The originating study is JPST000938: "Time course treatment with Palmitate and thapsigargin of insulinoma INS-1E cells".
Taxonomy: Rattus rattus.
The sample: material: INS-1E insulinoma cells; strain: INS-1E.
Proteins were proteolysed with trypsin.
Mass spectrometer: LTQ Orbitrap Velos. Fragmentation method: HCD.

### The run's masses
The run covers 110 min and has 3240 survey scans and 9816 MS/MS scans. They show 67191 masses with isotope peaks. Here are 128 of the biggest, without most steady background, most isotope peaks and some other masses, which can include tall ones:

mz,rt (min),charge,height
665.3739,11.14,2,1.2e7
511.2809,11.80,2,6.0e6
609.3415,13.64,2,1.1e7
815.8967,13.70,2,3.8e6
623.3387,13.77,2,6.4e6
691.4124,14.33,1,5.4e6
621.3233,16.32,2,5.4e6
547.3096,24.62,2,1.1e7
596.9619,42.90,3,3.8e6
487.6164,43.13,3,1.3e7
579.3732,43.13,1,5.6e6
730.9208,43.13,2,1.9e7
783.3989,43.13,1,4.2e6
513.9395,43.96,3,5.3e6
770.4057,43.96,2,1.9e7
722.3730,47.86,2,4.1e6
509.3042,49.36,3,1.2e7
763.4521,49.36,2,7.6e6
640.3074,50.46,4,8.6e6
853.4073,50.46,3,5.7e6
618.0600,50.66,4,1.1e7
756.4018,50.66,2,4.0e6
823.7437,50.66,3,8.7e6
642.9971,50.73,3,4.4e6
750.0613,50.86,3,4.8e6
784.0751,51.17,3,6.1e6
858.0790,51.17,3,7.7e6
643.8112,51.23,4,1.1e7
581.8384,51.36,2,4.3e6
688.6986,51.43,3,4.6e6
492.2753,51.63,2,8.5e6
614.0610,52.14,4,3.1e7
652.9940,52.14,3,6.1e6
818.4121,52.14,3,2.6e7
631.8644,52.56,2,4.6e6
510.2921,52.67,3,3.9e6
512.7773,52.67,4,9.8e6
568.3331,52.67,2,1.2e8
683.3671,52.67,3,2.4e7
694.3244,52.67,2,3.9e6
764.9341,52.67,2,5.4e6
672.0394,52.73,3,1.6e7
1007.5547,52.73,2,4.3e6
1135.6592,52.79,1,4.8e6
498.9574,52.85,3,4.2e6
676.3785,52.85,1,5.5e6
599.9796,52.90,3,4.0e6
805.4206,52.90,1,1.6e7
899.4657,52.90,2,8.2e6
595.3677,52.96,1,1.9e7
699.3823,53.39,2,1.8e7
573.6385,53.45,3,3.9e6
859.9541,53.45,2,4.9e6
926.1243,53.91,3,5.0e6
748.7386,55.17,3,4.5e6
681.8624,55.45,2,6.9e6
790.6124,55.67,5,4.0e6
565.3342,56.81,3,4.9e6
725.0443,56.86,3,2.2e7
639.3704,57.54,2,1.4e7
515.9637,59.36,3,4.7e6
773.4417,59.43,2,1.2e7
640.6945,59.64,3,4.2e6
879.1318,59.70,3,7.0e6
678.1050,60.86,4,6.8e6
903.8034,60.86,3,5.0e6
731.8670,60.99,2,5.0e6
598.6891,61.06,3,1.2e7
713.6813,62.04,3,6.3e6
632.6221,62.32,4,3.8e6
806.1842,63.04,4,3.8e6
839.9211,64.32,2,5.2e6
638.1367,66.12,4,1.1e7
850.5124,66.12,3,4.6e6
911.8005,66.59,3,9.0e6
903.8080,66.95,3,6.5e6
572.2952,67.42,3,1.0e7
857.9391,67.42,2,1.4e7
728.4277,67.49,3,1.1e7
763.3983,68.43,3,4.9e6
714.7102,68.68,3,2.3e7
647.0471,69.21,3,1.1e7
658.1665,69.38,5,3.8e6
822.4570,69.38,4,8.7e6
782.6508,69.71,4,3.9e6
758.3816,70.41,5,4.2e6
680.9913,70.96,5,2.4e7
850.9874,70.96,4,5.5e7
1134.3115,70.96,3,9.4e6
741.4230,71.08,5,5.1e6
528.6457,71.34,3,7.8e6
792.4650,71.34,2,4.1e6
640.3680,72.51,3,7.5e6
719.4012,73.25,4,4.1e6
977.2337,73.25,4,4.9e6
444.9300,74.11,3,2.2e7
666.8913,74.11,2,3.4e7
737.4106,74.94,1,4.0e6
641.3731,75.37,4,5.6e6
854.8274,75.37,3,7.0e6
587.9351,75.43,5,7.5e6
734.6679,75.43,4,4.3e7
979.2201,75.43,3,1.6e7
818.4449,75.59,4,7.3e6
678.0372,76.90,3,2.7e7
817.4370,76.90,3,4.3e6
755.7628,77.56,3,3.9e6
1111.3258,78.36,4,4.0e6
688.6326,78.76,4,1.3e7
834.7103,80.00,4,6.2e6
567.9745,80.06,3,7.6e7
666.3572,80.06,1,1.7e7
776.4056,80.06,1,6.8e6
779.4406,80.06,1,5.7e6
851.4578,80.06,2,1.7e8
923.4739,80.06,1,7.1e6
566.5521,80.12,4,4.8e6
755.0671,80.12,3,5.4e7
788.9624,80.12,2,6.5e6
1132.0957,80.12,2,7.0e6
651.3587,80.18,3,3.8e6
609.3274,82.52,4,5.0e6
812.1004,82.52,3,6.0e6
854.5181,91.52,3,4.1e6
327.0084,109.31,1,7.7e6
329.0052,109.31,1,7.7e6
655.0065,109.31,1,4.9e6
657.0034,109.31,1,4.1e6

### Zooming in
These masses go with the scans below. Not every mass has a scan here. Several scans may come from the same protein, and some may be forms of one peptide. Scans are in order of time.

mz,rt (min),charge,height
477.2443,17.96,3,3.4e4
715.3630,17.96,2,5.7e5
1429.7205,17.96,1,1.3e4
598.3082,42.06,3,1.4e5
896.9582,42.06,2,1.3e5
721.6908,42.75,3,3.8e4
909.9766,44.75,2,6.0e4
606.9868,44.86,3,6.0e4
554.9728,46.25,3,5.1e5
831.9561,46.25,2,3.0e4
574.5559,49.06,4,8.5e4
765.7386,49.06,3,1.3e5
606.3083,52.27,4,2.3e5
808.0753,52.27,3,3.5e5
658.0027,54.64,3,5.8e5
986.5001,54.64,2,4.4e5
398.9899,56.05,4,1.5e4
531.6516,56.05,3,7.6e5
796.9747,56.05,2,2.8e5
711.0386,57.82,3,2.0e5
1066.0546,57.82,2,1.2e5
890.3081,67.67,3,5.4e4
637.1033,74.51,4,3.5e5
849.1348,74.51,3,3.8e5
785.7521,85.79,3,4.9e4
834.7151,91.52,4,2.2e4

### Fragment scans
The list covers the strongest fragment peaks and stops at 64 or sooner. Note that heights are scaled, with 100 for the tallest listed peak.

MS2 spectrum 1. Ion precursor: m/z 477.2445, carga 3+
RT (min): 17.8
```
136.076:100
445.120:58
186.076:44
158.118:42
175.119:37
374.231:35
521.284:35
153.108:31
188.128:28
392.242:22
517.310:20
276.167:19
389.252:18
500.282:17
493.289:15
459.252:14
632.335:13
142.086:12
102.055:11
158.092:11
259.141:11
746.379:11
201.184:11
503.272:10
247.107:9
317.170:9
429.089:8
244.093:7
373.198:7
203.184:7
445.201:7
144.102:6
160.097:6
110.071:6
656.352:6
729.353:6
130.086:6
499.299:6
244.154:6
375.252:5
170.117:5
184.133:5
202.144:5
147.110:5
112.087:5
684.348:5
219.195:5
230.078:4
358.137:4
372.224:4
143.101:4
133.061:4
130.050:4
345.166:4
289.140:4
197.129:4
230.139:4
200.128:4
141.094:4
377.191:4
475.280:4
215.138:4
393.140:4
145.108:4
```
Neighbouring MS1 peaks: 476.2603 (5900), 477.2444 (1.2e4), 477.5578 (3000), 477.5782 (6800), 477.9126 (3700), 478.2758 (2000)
Marked peaks: {"y1 +R": 175.119, "y2 +T": 276.167, "y3 +L": 389.252, "y4 +Q": 517.310, "y5 +D": 632.335, "y6 +N": 746.379, "b1 +(itraq8)-S": 392.242, "b2 +E": 521.284, "b3 +Y": 684.348, "y1-NH3": 158.092, "y2-NH3": 259.141, "y3-NH3": 372.224, "y4-H2O": 499.299, "y4-NH3": 500.282, "y6-NH3": 729.353, "b2-H2O": 503.272, "a2": 493.289, "a3": 656.352, "LT-H2O internal": 197.129, "LT internal": 215.138, "ND internal": 230.078, "DQ internal": 244.093, "NDQ internal": 358.137, "YND internal": 393.140, "imm(E)": 102.055, "imm(R-NH3)": 112.087, "imm(Y)": 136.076}
Peptide matches:
- (itraq8)-SEYNDQLTR, confident
Protein: Carnitine O-palmitoyltransferase 2, mitochondrial (Cpt2, P18886, Rattus norvegicus)

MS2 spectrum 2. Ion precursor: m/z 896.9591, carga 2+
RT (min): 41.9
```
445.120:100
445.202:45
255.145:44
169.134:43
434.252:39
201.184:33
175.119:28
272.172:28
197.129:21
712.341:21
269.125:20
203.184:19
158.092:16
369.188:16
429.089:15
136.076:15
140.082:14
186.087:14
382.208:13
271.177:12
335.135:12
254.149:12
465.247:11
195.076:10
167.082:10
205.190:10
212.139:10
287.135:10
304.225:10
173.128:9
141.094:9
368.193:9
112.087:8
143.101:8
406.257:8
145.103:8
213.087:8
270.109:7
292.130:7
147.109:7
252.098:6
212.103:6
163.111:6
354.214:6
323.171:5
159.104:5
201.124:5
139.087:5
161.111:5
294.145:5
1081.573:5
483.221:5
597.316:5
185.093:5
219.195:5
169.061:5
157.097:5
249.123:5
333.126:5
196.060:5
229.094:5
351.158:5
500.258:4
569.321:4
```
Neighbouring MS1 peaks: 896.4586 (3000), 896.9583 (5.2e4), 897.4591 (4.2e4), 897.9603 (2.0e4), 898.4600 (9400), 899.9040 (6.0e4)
Marked peaks: {"y1 +R": 175.119, "y2 +P": 272.172, "y4 +NN": 500.258, "y10": 1081.573, "b1 +(itraq8)-E": 434.252, "b2 +Y": 597.316, "b3 +D": 712.341, "y1-NH3": 158.092, "y2-NH3": 255.145, "y3-NH3": 369.188, "a1": 406.257, "a2": 569.321, "PVG internal": 254.149, "GQT-H2O internal": 269.125, "GQT internal": 287.135, "PVGQ internal": 382.208, "imm(R-NH3)": 112.087, "imm(Y)": 136.076}
Peptide matches:
- (itraq8)-EYDPVGQTVNNPR, confident
Protein: Exportin-2 (Cse1l, A0ABK0L107, Rattus norvegicus)

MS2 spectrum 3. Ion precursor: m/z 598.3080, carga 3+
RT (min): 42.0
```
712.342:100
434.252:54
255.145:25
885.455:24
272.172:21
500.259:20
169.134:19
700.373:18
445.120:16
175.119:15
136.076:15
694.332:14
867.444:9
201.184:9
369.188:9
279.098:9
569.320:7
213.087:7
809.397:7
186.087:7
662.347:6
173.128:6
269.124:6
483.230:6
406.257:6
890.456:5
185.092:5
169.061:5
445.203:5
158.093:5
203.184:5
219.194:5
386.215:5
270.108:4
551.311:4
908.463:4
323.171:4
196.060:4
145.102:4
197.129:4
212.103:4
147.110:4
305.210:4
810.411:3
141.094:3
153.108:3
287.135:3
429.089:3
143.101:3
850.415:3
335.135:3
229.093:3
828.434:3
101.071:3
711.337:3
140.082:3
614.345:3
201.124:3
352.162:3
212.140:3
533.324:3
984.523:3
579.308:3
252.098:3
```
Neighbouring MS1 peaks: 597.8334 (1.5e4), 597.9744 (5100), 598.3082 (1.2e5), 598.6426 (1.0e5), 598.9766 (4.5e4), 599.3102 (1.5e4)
The same neutral mass as scan 2, at another charge and at about the same time. The peaks in common include that scan's b1, b3, y1, y2 and y4.
Marked peaks: {"y1 +R": 175.119, "y2 +P": 272.172, "y3 +N": 386.215, "y4 +N": 500.259, "y6 +TV": 700.373, "y7 +Q": 828.434, "y8 +G": 885.455, "y9 +V": 984.523, "b1 +(itraq8)-E": 434.252, "b3 +YD": 712.342, "b4 +P": 809.397, "b5 +V": 908.463, "y1-NH3": 158.093, "y2-NH3": 255.145, "y3-NH3": 369.188, "y4-NH3": 483.230, "y8-H2O": 867.444, "b2-H2O": 579.308, "b3-H2O": 694.332, "b5-H2O": 890.456, "a1": 406.257, "a2": 569.320, "PV-CO internal": 169.134, "TV-CO internal": 173.128, "DP-CO internal": 185.092, "GQ internal": 186.087, "PV internal": 197.129, "TV internal": 201.124, "NP internal": 212.103, "DP internal": 213.087, "NN internal": 229.093, "GQT-H2O internal": 269.124, "YD internal": 279.098, "GQT internal": 287.135, "imm(Q)": 101.071, "imm(Y)": 136.076, "cleaved tag": 305.210, "b4 M+1": 810.411}
Peptide matches:
- (itraq8)-EYDPVGQTVNNPR, confident
Protein: Exportin-2 (Cse1l, A0ABK0L107, Rattus norvegicus)

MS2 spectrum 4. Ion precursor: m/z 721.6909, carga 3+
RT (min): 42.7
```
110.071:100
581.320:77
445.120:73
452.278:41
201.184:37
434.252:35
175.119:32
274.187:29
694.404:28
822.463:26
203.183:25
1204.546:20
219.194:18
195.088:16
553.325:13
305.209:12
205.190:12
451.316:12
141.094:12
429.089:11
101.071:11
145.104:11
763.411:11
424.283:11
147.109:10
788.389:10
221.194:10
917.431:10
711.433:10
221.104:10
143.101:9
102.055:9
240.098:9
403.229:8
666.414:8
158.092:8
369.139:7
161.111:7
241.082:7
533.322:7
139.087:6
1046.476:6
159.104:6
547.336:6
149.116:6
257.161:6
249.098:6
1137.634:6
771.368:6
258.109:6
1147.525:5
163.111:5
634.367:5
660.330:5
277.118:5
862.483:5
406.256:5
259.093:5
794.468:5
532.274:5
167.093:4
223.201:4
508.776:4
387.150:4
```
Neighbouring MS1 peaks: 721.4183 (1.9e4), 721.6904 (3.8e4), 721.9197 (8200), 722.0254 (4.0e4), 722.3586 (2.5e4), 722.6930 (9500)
Marked peaks: {"y1 +R": 175.119, "y2 +V": 274.187, "y3 +E": 403.229, "y4 +E": 532.274, "y5 +Q": 660.330, "y6 +Q": 788.389, "y7 +E": 917.431, "y8 +E": 1046.476, "y9 +T": 1147.525, "y10 +G": 1204.546, "b1 +(itraq8)-F": 452.278, "b2 +E": 581.320, "b3 +L": 694.404, "b4 +Q": 822.463, "b6²⁺ +HG": 508.776, "y1-NH3": 158.092, "y2-NH3": 257.161, "y6-NH3": 771.368, "a1": 424.283, "a2": 553.325, "a3": 666.414, "a4": 794.468, "HG-CO internal": 167.093, "HG internal": 195.088, "EQ-H2O internal": 240.098, "EE-H2O internal": 241.082, "EQ internal": 258.109, "EE internal": 259.093, "EEQ-H2O internal": 369.139, "EEQ internal": 387.150, "imm(Q)": 101.071, "imm(E)": 102.055, "imm(H)": 110.071, "cleaved tag": 305.209}
Peptide matches:
- (itraq8)-FELQHGTEEQQEEVR, confident
Protein: Pre-mRNA-processing factor 6 (Prpf6, A1A5S1, Rattus norvegicus)

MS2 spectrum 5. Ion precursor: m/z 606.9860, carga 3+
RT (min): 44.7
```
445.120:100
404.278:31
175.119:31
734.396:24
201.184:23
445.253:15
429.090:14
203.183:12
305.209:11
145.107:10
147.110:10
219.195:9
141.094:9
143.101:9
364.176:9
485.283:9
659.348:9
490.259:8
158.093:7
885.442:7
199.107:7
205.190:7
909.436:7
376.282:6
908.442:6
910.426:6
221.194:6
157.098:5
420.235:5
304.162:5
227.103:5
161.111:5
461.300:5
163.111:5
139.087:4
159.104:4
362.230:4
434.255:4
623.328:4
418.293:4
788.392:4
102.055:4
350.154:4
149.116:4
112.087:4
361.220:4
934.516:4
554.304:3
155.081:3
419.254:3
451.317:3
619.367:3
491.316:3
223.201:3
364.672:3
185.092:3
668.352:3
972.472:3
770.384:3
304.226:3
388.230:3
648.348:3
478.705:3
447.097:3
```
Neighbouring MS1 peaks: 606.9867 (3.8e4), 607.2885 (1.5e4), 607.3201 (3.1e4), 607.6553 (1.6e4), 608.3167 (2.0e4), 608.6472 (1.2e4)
Marked peaks: {"y1 +R": 175.119, "y4 +GVG": 388.230, "y5 +P": 485.283, "y7 +SS": 659.348, "y8 +E": 788.392, "y9 +P": 885.442, "y10 +S": 972.472, "b1 +(itraq8)-V": 404.278, "b3 +TN": 619.367, "b4 +D": 734.396, "b6 +IS": 934.516, "y1-NH3": 158.093, "y6-H2O": 554.304, "y8-H2O": 770.384, "a1": 376.282, "imm(E)": 102.055, "imm(R-NH3)": 112.087, "cleaved tag": 305.209}
Peptide matches:
- (itraq8)-VTNDISPESSPGVGR, confident
Protein: Pericentriolar material 1 (Pcm1, A0A8I5ZUW5, Rattus norvegicus)

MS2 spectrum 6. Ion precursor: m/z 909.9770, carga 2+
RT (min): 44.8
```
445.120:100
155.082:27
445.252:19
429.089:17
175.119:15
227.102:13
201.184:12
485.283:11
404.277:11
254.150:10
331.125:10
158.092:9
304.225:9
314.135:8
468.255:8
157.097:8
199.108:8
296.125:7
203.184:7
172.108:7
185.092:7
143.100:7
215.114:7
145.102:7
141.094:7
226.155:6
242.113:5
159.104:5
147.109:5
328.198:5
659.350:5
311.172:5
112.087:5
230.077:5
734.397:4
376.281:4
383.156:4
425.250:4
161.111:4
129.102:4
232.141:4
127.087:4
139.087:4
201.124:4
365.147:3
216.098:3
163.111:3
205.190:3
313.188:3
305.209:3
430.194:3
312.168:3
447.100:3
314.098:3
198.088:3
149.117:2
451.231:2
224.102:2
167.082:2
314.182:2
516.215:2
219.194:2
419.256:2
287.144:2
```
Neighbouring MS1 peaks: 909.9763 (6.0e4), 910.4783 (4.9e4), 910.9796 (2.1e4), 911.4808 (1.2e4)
Same neutral mass as scan 5, in a different charge state and at about the same time. Recurring here: scan 5's b1, b4, y1, y5 and y7.
Marked peaks: {"y1 +R": 175.119, "y2 +G": 232.141, "y5 +PGV": 485.283, "y7 +SS": 659.350, "b1 +(itraq8)-V": 404.277, "b4 +TND": 734.397, "y1-NH3": 158.092, "y2-NH3": 215.114, "y3-NH3": 314.182, "y5-NH3": 468.255, "a1": 376.281, "imm(R-NH3)": 112.087, "cleaved tag": 305.209}
Peptide matches:
- (itraq8)-VTNDISPESSPGVGR, probable
Protein: Pericentriolar material 1 (Pcm1, A0A8I5ZUW5, Rattus norvegicus)

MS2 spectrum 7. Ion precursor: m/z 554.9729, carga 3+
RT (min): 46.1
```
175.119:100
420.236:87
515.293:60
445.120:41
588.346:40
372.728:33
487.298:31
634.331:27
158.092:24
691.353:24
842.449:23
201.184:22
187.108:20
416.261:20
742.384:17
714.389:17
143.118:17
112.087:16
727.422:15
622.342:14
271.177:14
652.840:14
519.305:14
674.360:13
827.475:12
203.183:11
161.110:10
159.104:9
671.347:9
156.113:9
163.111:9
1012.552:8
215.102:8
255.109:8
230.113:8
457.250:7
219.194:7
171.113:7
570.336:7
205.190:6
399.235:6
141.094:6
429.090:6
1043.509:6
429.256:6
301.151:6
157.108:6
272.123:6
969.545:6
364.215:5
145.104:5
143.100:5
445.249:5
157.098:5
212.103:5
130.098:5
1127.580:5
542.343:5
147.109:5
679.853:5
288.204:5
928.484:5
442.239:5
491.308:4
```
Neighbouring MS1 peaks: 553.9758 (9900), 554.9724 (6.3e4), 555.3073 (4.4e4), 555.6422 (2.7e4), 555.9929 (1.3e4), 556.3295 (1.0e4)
Marked peaks: {"y1 +R": 175.119, "y2 +I": 288.204, "y4 +GA": 416.261, "y5 +A": 487.298, "y6 +T": 588.346, "y7²⁺ +R": 372.728, "y10²⁺ +GLD": 515.293, "y12²⁺ +VD": 622.342, "b1 +(itraq8)-D": 420.236, "b2 +V": 519.305, "b3 +D": 634.331, "b4 +G": 691.353, "b10²⁺": 652.840, "y1-H2O": 157.108, "y1-NH3": 158.092, "y2-NH3": 271.177, "y4-NH3": 399.235, "y6-H2O": 570.336, "y7-NH3": 727.422, "y7-NH3²⁺": 364.215, "y8-NH3": 842.449, "y10-NH3": 1012.552, "y11-NH3": 1127.580, "a2": 491.308, "GL-CO internal": 143.118, "GL internal": 171.113, "VD-CO internal": 187.108, "TAG-H2O internal": 212.103, "VD internal": 215.102, "TAG internal": 230.113, "VDG internal": 272.123, "TAGA internal": 301.151, "GLDR internal": 442.239, "imm(R-NH3)": 112.087}
Peptide matches:
- (itraq8)-DVDGLDRTAGAIR, confident
Protein: Catenin alpha-1 (Ctnna1, Q5U302, Rattus norvegicus)

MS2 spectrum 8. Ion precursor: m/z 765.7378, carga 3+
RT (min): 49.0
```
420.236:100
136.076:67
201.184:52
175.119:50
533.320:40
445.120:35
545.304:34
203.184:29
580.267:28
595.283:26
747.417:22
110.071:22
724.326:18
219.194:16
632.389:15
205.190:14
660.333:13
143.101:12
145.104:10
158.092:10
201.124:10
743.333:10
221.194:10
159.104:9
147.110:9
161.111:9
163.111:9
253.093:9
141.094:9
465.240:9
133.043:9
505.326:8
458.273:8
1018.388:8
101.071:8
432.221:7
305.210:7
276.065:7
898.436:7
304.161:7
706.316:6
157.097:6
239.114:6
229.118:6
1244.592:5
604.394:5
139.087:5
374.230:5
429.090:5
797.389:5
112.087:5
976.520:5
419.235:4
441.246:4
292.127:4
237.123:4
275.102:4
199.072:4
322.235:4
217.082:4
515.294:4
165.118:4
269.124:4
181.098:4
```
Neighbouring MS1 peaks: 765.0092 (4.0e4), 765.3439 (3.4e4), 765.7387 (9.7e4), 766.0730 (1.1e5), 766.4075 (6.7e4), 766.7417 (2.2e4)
Marked peaks: {"y1 +R": 175.119, "y2 +E": 304.161, "y3 +Q": 432.221, "y4 +Y": 595.283, "y5 +E": 724.326, "y7²⁺ +YK(itraq8)": 660.333, "b1 +(itraq8)-D": 420.236, "b2 +L": 533.320, "b3 +V": 632.389, "b4 +D": 747.417, "b6 +TQ": 976.520, "y1-NH3": 158.092, "y5-H2O": 706.316, "a2": 505.326, "a3": 604.394, "DT-H2O internal": 199.072, "DT internal": 217.082, "QY internal": 292.127, "imm(Q)": 101.071, "imm(R-NH3)": 112.087, "imm(Y)": 136.076, "cleaved tag": 305.210}
Peptide matches:
- (itraq8)-DLVDTQYK(itraq8)EYQER, confident
Protein: WD repeat and FYVE domain-containing protein 3 (Wdfy3, A0A8I6A7K7, Rattus norvegicus)

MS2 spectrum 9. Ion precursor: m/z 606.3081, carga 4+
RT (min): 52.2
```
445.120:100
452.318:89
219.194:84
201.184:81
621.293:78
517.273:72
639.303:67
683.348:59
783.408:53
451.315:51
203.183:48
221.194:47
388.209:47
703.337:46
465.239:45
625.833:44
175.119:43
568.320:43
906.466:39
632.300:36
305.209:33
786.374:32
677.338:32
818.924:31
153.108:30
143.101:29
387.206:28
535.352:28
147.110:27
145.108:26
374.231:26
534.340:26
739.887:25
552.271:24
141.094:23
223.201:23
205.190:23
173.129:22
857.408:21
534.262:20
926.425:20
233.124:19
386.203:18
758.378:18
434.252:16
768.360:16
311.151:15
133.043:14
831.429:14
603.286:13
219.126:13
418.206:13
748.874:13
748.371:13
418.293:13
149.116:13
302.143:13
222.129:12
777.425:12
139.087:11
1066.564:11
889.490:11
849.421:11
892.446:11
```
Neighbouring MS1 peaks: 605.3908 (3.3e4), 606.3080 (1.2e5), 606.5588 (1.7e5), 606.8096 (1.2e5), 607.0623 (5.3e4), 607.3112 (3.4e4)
Marked peaks: {"y1 +R": 175.119, "y3 +NE": 418.206, "y4 +V": 517.273, "y5 +D": 632.300, "y6 +A": 703.337, "y7²⁺ +K(itraq8)": 568.320, "y8²⁺ +D": 625.833, "y9²⁺ +D": 683.348, "y10²⁺ +L": 739.887, "y11²⁺ +S": 783.408, "y12²⁺ +A": 818.924, "y13²⁺ +F": 892.446, "b1 +(itraq8)-C(cam)": 465.239, "b2 +S": 552.271, "b3 +S": 639.303, "b4 +F": 786.374, "b5 +A": 857.408, "b2-H2O": 534.262, "b3-H2O": 621.293, "b4-H2O": 768.360, "b6-H2O": 926.425, "a4": 758.378, "imm(C(cam))": 133.043, "cleaved tag": 305.209}
Peptide matches:
- (itraq8)-C(cam)SSFASLDDK(itraq8)ADVNER, confident
Protein: RNA uridylyltransferase (Tut7, A0A8I6GE00, Rattus norvegicus)

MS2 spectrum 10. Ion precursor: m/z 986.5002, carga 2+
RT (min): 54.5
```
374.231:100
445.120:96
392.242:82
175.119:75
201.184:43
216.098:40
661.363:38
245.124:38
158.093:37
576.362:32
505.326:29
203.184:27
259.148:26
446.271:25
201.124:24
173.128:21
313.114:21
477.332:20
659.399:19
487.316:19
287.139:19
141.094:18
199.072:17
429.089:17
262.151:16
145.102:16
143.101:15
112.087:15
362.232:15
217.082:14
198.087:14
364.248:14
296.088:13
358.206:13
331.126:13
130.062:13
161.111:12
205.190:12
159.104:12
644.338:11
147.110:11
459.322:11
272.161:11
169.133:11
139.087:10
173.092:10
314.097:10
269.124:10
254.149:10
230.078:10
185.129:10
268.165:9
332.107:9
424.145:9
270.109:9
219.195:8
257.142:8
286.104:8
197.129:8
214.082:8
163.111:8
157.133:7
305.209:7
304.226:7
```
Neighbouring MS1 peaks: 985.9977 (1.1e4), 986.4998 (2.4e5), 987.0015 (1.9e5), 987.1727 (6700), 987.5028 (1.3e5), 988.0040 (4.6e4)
Marked peaks: {"y1 +R": 175.119, "y2 +S": 262.151, "y4 +AL": 446.271, "y6 +NT": 661.363, "b1 +(itraq8)-S": 392.242, "b2 +L": 505.326, "b3 +A": 576.362, "y1-NH3": 158.093, "y2-NH3": 245.124, "y3-NH3": 358.206, "y6-NH3": 644.338, "b2-H2O": 487.316, "b4-CH4SO": 659.399, "a1": 364.248, "a2": 477.332, "ALS-H2O internal": 254.149, "NTA-H2O internal": 269.124, "ALS internal": 272.161, "NTA internal": 287.139, "DNT-H2O internal": 313.114, "SED-H2O internal": 314.097, "DNT internal": 331.126, "SED internal": 332.107, "imm(R-NH3)": 112.087, "cleaved tag": 305.209}
Peptide matches:
- (itraq8)-SLAM(ox)LGSSEDNTALSR, probable
Protein: Sorting nexin-1 (Snx1, Q99N27, Rattus norvegicus)

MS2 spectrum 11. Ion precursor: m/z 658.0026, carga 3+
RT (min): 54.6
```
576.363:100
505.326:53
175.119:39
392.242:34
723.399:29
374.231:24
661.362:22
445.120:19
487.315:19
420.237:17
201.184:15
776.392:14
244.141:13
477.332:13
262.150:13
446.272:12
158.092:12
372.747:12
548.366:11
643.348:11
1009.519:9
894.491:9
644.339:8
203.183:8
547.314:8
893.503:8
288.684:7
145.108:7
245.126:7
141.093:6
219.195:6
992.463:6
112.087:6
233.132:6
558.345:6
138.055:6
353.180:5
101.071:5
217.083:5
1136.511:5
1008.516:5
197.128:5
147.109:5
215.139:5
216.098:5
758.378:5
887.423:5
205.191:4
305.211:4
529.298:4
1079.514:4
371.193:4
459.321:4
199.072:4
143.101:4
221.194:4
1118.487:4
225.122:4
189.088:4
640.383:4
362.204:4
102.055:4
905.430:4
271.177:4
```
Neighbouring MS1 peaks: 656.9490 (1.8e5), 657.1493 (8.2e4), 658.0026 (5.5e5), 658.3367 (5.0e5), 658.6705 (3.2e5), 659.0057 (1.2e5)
The same neutral mass as scan 10, at another charge and at about the same time. Recurring here: scan 10's b1, b2, b3, y1, y2, y4 and y6.
Marked peaks: {"y1 +R": 175.119, "y2 +S": 262.150, "y4 +AL": 446.272, "y5 +T": 547.314, "y6 +N": 661.362, "y7 +D": 776.392, "y8 +E": 905.430, "y9 +S": 992.463, "y11 +GS": 1136.511, "b1 +(itraq8)-S": 392.242, "b2 +L": 505.326, "b3 +A": 576.363, "b4 +M(ox)": 723.399, "b6 +LG": 893.503, "y1-NH3": 158.092, "y2-H2O": 244.141, "y2-NH3": 245.126, "y5-H2O": 529.298, "y6-H2O": 643.348, "y6-NH3": 644.339, "y7-H2O": 758.378, "y8-H2O": 887.423, "y11-H2O": 1118.487, "b2-H2O": 487.315, "b3-H2O": 558.345, "a2": 477.332, "a3": 548.366, "SE-CO internal": 189.088, "SE-H2O internal": 199.072, "NT internal": 216.098, "SE internal": 217.083, "imm(E)": 102.055, "imm(R-NH3)": 112.087, "cleaved tag": 305.211}
Peptide matches:
- (itraq8)-SLAM(ox)LGSSEDNTALSR, confident
Protein: Sorting nexin-1 (Snx1, Q99N27, Rattus norvegicus)

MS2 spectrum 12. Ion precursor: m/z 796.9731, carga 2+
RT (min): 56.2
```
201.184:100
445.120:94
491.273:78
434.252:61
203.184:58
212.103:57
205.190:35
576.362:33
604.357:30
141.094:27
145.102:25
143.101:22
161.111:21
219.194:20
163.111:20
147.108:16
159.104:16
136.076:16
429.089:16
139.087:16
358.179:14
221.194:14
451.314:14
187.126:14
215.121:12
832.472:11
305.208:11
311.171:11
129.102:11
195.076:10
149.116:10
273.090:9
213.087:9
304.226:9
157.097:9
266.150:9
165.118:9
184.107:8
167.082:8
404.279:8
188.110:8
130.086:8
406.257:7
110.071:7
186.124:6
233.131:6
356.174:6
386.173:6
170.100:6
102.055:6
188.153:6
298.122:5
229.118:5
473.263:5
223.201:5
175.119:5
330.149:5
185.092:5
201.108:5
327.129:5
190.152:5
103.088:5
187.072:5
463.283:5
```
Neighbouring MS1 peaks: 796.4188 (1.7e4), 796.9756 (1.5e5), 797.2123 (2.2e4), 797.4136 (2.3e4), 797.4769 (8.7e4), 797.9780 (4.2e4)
Marked peaks: {"y1 +K(itraq8)": 451.314, "b1 +(itraq8)-E": 434.252, "b2 +G": 491.273, "b3 +L": 604.357, "b5 +LD": 832.472, "b2-H2O": 473.263, "a1": 406.257, "a2": 463.283, "a3": 576.362, "PNV internal": 311.171, "DPN internal": 327.129, "imm(E)": 102.055, "cleaved tag": 305.208}
Peptide matches:
- (itraq8)-EGLLDPNVK(itraq8), confident
Protein: ERI1 exoribonuclease family member 3 (Eri3, M0R8C5, Rattus norvegicus)

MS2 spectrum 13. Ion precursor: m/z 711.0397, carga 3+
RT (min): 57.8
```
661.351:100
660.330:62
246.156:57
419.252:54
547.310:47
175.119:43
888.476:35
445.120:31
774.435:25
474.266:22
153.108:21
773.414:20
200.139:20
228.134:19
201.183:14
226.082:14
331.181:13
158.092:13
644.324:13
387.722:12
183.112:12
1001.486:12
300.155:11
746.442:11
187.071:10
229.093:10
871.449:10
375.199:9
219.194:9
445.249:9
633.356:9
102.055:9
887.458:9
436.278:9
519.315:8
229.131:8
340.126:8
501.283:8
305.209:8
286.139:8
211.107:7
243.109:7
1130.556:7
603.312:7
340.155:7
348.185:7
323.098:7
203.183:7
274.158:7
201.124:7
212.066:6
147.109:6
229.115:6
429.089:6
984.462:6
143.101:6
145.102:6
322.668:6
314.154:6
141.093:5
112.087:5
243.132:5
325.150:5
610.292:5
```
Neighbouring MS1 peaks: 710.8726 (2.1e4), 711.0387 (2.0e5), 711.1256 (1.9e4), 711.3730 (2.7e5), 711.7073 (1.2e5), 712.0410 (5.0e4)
Marked peaks: {"y1 +R": 175.119, "y2 +A": 246.156, "y3 +E": 375.199, "y4 +V": 474.266, "y5 +E": 603.312, "y6 +G": 660.330, "y7 +L": 773.414, "y8 +N": 887.458, "y9 +N": 1001.486, "y10 +E": 1130.556, "b1 +(itraq8)-N": 419.252, "b2 +Q": 547.310, "b3 +N": 661.351, "b4 +I": 774.435, "b5 +N": 888.476, "y1-NH3": 158.092, "y2-NH3": 229.131, "y9-NH3": 984.462, "b3-NH3": 644.324, "b5-NH3": 871.449, "a2": 519.315, "a3": 633.356, "a4": 746.442, "GE internal": 187.071, "NI-CO internal": 200.139, "EV-CO internal": 201.124, "EV-H2O internal": 211.107, "NI internal": 228.134, "NN internal": 229.093, "EV internal": 229.115, "QN internal": 243.109, "LE internal": 243.132, "GEV internal": 286.139, "LGE internal": 300.155, "imm(E)": 102.055, "imm(R-NH3)": 112.087, "cleaved tag": 305.209}
Peptide matches:
- (itraq8)-NQNINLENNLGEVEAR, confident
Protein: Keratin, type I cytoskeletal 18 (Krt18, Q5BJY9, Rattus norvegicus) (or a close relative)

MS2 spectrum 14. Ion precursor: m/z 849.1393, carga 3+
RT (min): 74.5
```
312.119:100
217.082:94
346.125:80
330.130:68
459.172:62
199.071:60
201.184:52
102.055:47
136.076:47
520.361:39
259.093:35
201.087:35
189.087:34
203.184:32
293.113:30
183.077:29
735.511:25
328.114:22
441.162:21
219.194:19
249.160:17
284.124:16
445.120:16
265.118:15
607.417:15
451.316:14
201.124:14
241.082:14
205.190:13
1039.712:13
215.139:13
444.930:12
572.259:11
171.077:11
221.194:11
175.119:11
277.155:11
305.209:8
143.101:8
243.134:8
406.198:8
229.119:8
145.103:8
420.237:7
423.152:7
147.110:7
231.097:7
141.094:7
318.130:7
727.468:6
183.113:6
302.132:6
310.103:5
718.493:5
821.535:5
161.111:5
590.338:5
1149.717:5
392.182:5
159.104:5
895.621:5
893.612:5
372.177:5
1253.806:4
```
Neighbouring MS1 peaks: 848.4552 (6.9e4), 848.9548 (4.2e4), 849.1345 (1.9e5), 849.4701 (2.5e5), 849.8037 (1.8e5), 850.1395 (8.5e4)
Marked peaks: {"y1 +K(itraq8)": 451.316, "y2 +R": 607.417, "y3 +K(itraq8)": 1039.712, "y3²⁺": 520.361, "y5 +VD": 1253.806, "y7²⁺ +SI": 727.468, "b2 +(ac)-AS": 201.087, "b3 +E": 330.130, "b4 +E": 459.172, "b5 +L": 572.259, "b2-H2O": 183.077, "b3-H2O": 312.119, "b4-H2O": 441.162, "a3": 302.132, "SEE-H2O internal": 328.114, "SEE internal": 346.125, "EEL internal": 372.177, "YEV internal": 392.182, "ELY internal": 406.198, "imm(E)": 102.055, "imm(Y)": 136.076, "cleaved tag": 305.209}
Peptide matches:
- (ac)-ASEELYEVESIVDK(itraq8)RK(itraq8), confident
Protein: Isoform 2 of Chromodomain Y-like protein (Cdyl, Q6AYK9-2, Rattus norvegicus)

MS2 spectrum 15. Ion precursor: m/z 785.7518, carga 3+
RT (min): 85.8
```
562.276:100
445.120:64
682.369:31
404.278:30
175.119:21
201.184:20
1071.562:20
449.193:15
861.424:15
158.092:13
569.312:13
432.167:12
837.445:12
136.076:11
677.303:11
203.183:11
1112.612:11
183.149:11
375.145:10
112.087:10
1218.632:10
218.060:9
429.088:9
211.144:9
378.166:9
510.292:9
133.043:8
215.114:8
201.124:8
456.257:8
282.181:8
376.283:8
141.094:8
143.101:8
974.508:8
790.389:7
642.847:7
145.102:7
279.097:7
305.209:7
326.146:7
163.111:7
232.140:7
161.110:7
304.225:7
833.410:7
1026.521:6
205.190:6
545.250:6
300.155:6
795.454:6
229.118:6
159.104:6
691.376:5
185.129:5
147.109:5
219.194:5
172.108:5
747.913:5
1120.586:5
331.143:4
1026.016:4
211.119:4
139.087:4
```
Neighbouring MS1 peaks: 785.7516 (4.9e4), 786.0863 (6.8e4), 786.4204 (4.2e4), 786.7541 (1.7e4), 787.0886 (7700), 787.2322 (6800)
Marked peaks: {"y1 +R": 175.119, "y2 +G": 232.140, "y4 +GC(cam)": 449.193, "y5 +I": 562.276, "y6 +D": 677.303, "y7 +L": 790.389, "y8 +A": 861.424, "y9 +L": 974.508, "y10 +P": 1071.562, "y11 +F": 1218.632, "y15²⁺": 837.445, "b1 +(itraq8)-V": 404.278, "b3 +YD": 682.369, "b4 +I": 795.454, "b7²⁺ +ARD": 569.312, "b8²⁺ +F": 642.847, "b9²⁺ +P": 691.376, "b10²⁺ +L": 747.913, "y1-NH3": 158.092, "y2-NH3": 215.114, "y3-NH3": 375.145, "y4-NH3": 432.167, "y5-NH3": 545.250, "b7-NH3": 1120.586, "a1": 376.283, "PL-CO internal": 183.149, "IA internal": 185.129, "DI-CO internal": 201.124, "PL internal": 211.144, "GC(cam) internal": 218.060, "DI internal": 229.118, "YD internal": 279.097, "PLA internal": 282.181, "DIA internal": 300.155, "IGC(cam) internal": 331.143, "DIAR internal": 456.257, "PLALD internal": 510.292, "imm(R-NH3)": 112.087, "imm(C(cam))": 133.043, "imm(Y)": 136.076, "cleaved tag": 305.209}
Peptide matches:
- (itraq8)-VYDIARDFPLALDIGC(cam)GR, confident
Protein: Arginine-hydroxylase NDUFAF5, mitochondrial (Ndufaf5, B2GV71, Rattus norvegicus)

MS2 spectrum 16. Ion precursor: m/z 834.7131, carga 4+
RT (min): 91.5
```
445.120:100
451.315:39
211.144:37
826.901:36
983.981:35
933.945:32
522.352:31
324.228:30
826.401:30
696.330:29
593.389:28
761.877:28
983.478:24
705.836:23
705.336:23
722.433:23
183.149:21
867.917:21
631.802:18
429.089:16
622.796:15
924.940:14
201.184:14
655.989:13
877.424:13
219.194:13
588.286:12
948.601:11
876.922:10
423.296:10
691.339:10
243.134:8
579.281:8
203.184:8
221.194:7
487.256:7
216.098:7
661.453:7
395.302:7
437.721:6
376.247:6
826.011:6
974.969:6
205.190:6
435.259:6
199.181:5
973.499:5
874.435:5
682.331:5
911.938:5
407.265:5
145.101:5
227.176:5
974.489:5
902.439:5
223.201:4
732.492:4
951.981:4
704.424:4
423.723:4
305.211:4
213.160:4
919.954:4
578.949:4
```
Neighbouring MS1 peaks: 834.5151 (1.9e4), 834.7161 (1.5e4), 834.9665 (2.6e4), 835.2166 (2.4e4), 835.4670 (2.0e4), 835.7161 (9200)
Marked peaks: {"y1 +K(itraq8)": 451.315, "y2 +A": 522.352, "y3 +A": 593.389, "y4 +E": 722.433, "y6 +LI": 948.601, "b1 +(itraq8)-A": 376.247, "b5": 874.435, "b5²⁺": 437.721, "b6 +V": 973.499, "b6²⁺": 487.256, "b8²⁺ +SD": 588.286, "b9²⁺ +S": 631.802, "b10²⁺ +F": 705.336, "b11²⁺ +L": 761.877, "b12²⁺ +E": 826.401, "b13²⁺ +T": 876.922, "b14²⁺ +N": 933.945, "b15²⁺ +V": 983.478, "y4-H2O": 704.424, "b8-H2O²⁺": 579.281, "b9-H2O²⁺": 622.796, "b10-H2O²⁺": 696.330, "b13-H2O²⁺": 867.917, "b14-H2O²⁺": 924.940, "b15-NH3²⁺": 974.969, "PL-CO internal": 183.149, "LL-CO internal": 199.181, "PL internal": 211.144, "LV internal": 213.160, "TN internal": 216.098, "LL internal": 227.176, "LE internal": 243.134, "PLL internal": 324.228, "VPLL internal": 423.296, "cleaved tag": 305.211, "b10²⁺ M+1": 705.836, "b12²⁺ M+1": 826.901, "b13²⁺ M+1": 877.424, "b6 M+1": 974.489, "b15²⁺ M+1": 983.981}
Peptide matches:
- (itraq8)-AVM(ox)DHVSDSFLETNVPLLVLIEAAK(itraq8), confident
Protein: Catenin alpha-1 (Ctnna1, Q5U302, Rattus norvegicus)

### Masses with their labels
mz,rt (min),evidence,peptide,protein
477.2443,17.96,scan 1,(itraq8)-SEYNDQLTR,Cpt2
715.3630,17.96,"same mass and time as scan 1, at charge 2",(itraq8)-SEYNDQLTR,Cpt2
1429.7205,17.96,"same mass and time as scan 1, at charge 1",(itraq8)-SEYNDQLTR,Cpt2
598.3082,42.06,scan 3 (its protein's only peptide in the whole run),(itraq8)-EYDPVGQTVNNPR,Cse1l (rests on one peptide)
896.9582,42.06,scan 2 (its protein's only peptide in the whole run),(itraq8)-EYDPVGQTVNNPR,Cse1l (rests on one peptide)
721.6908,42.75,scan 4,(itraq8)-FELQHGTEEQQEEVR,Prpf6
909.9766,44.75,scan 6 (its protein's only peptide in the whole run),(itraq8)-VTNDISPESSPGVGR,Pcm1 (rests on one peptide)
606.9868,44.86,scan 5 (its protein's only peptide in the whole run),(itraq8)-VTNDISPESSPGVGR,Pcm1 (rests on one peptide)
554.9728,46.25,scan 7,(itraq8)-DVDGLDRTAGAIR,Ctnna1
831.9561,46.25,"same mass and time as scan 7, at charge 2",(itraq8)-DVDGLDRTAGAIR,Ctnna1
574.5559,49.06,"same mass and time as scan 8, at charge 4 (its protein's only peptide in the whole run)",(itraq8)-DLVDTQYK(itraq8)EYQER,Wdfy3 (rests on one peptide)
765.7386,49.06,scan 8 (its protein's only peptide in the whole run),(itraq8)-DLVDTQYK(itraq8)EYQER,Wdfy3 (rests on one peptide)
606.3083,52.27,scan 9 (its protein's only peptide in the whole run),(itraq8)-C(cam)SSFASLDDK(itraq8)ADVNER,Tut7 (rests on one peptide)
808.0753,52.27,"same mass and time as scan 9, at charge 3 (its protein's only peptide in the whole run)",(itraq8)-C(cam)SSFASLDDK(itraq8)ADVNER,Tut7 (rests on one peptide)
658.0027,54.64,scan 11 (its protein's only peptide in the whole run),(itraq8)-SLAM(ox)LGSSEDNTALSR,Snx1 (rests on one peptide)
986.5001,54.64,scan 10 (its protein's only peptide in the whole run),(itraq8)-SLAM(ox)LGSSEDNTALSR,Snx1 (rests on one peptide)
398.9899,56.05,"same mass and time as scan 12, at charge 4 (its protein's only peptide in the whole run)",(itraq8)-EGLLDPNVK(itraq8),Eri3 (rests on one peptide)
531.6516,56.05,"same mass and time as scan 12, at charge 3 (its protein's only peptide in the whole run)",(itraq8)-EGLLDPNVK(itraq8),Eri3 (rests on one peptide)
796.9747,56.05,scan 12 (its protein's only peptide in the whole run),(itraq8)-EGLLDPNVK(itraq8),Eri3 (rests on one peptide)
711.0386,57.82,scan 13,(itraq8)-NQNINLENNLGEVEAR,Krt18 (or a close relative)
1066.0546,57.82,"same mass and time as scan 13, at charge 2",(itraq8)-NQNINLENNLGEVEAR,Krt18 (or a close relative)
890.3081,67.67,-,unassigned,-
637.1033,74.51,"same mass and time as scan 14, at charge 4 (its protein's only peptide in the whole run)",(ac)-ASEELYEVESIVDK(itraq8)RK(itraq8),Cdyl (rests on one peptide)
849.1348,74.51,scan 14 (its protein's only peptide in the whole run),(ac)-ASEELYEVESIVDK(itraq8)RK(itraq8),Cdyl (rests on one peptide)
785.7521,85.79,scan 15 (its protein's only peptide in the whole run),(itraq8)-VYDIARDFPLALDIGC(cam)GR,Ndufaf5 (rests on one peptide)
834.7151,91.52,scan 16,(itraq8)-AVM(ox)DHVSDSFLETNVPLLVLIEAAK(itraq8),Ctnna1

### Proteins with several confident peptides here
- Scans 7 and 16: 2 peptides of Catenin alpha-1 (Ctnna1, Q5U302, Rattus norvegicus). These scans cover residues 401-425 and 550-562 of its 922 residues.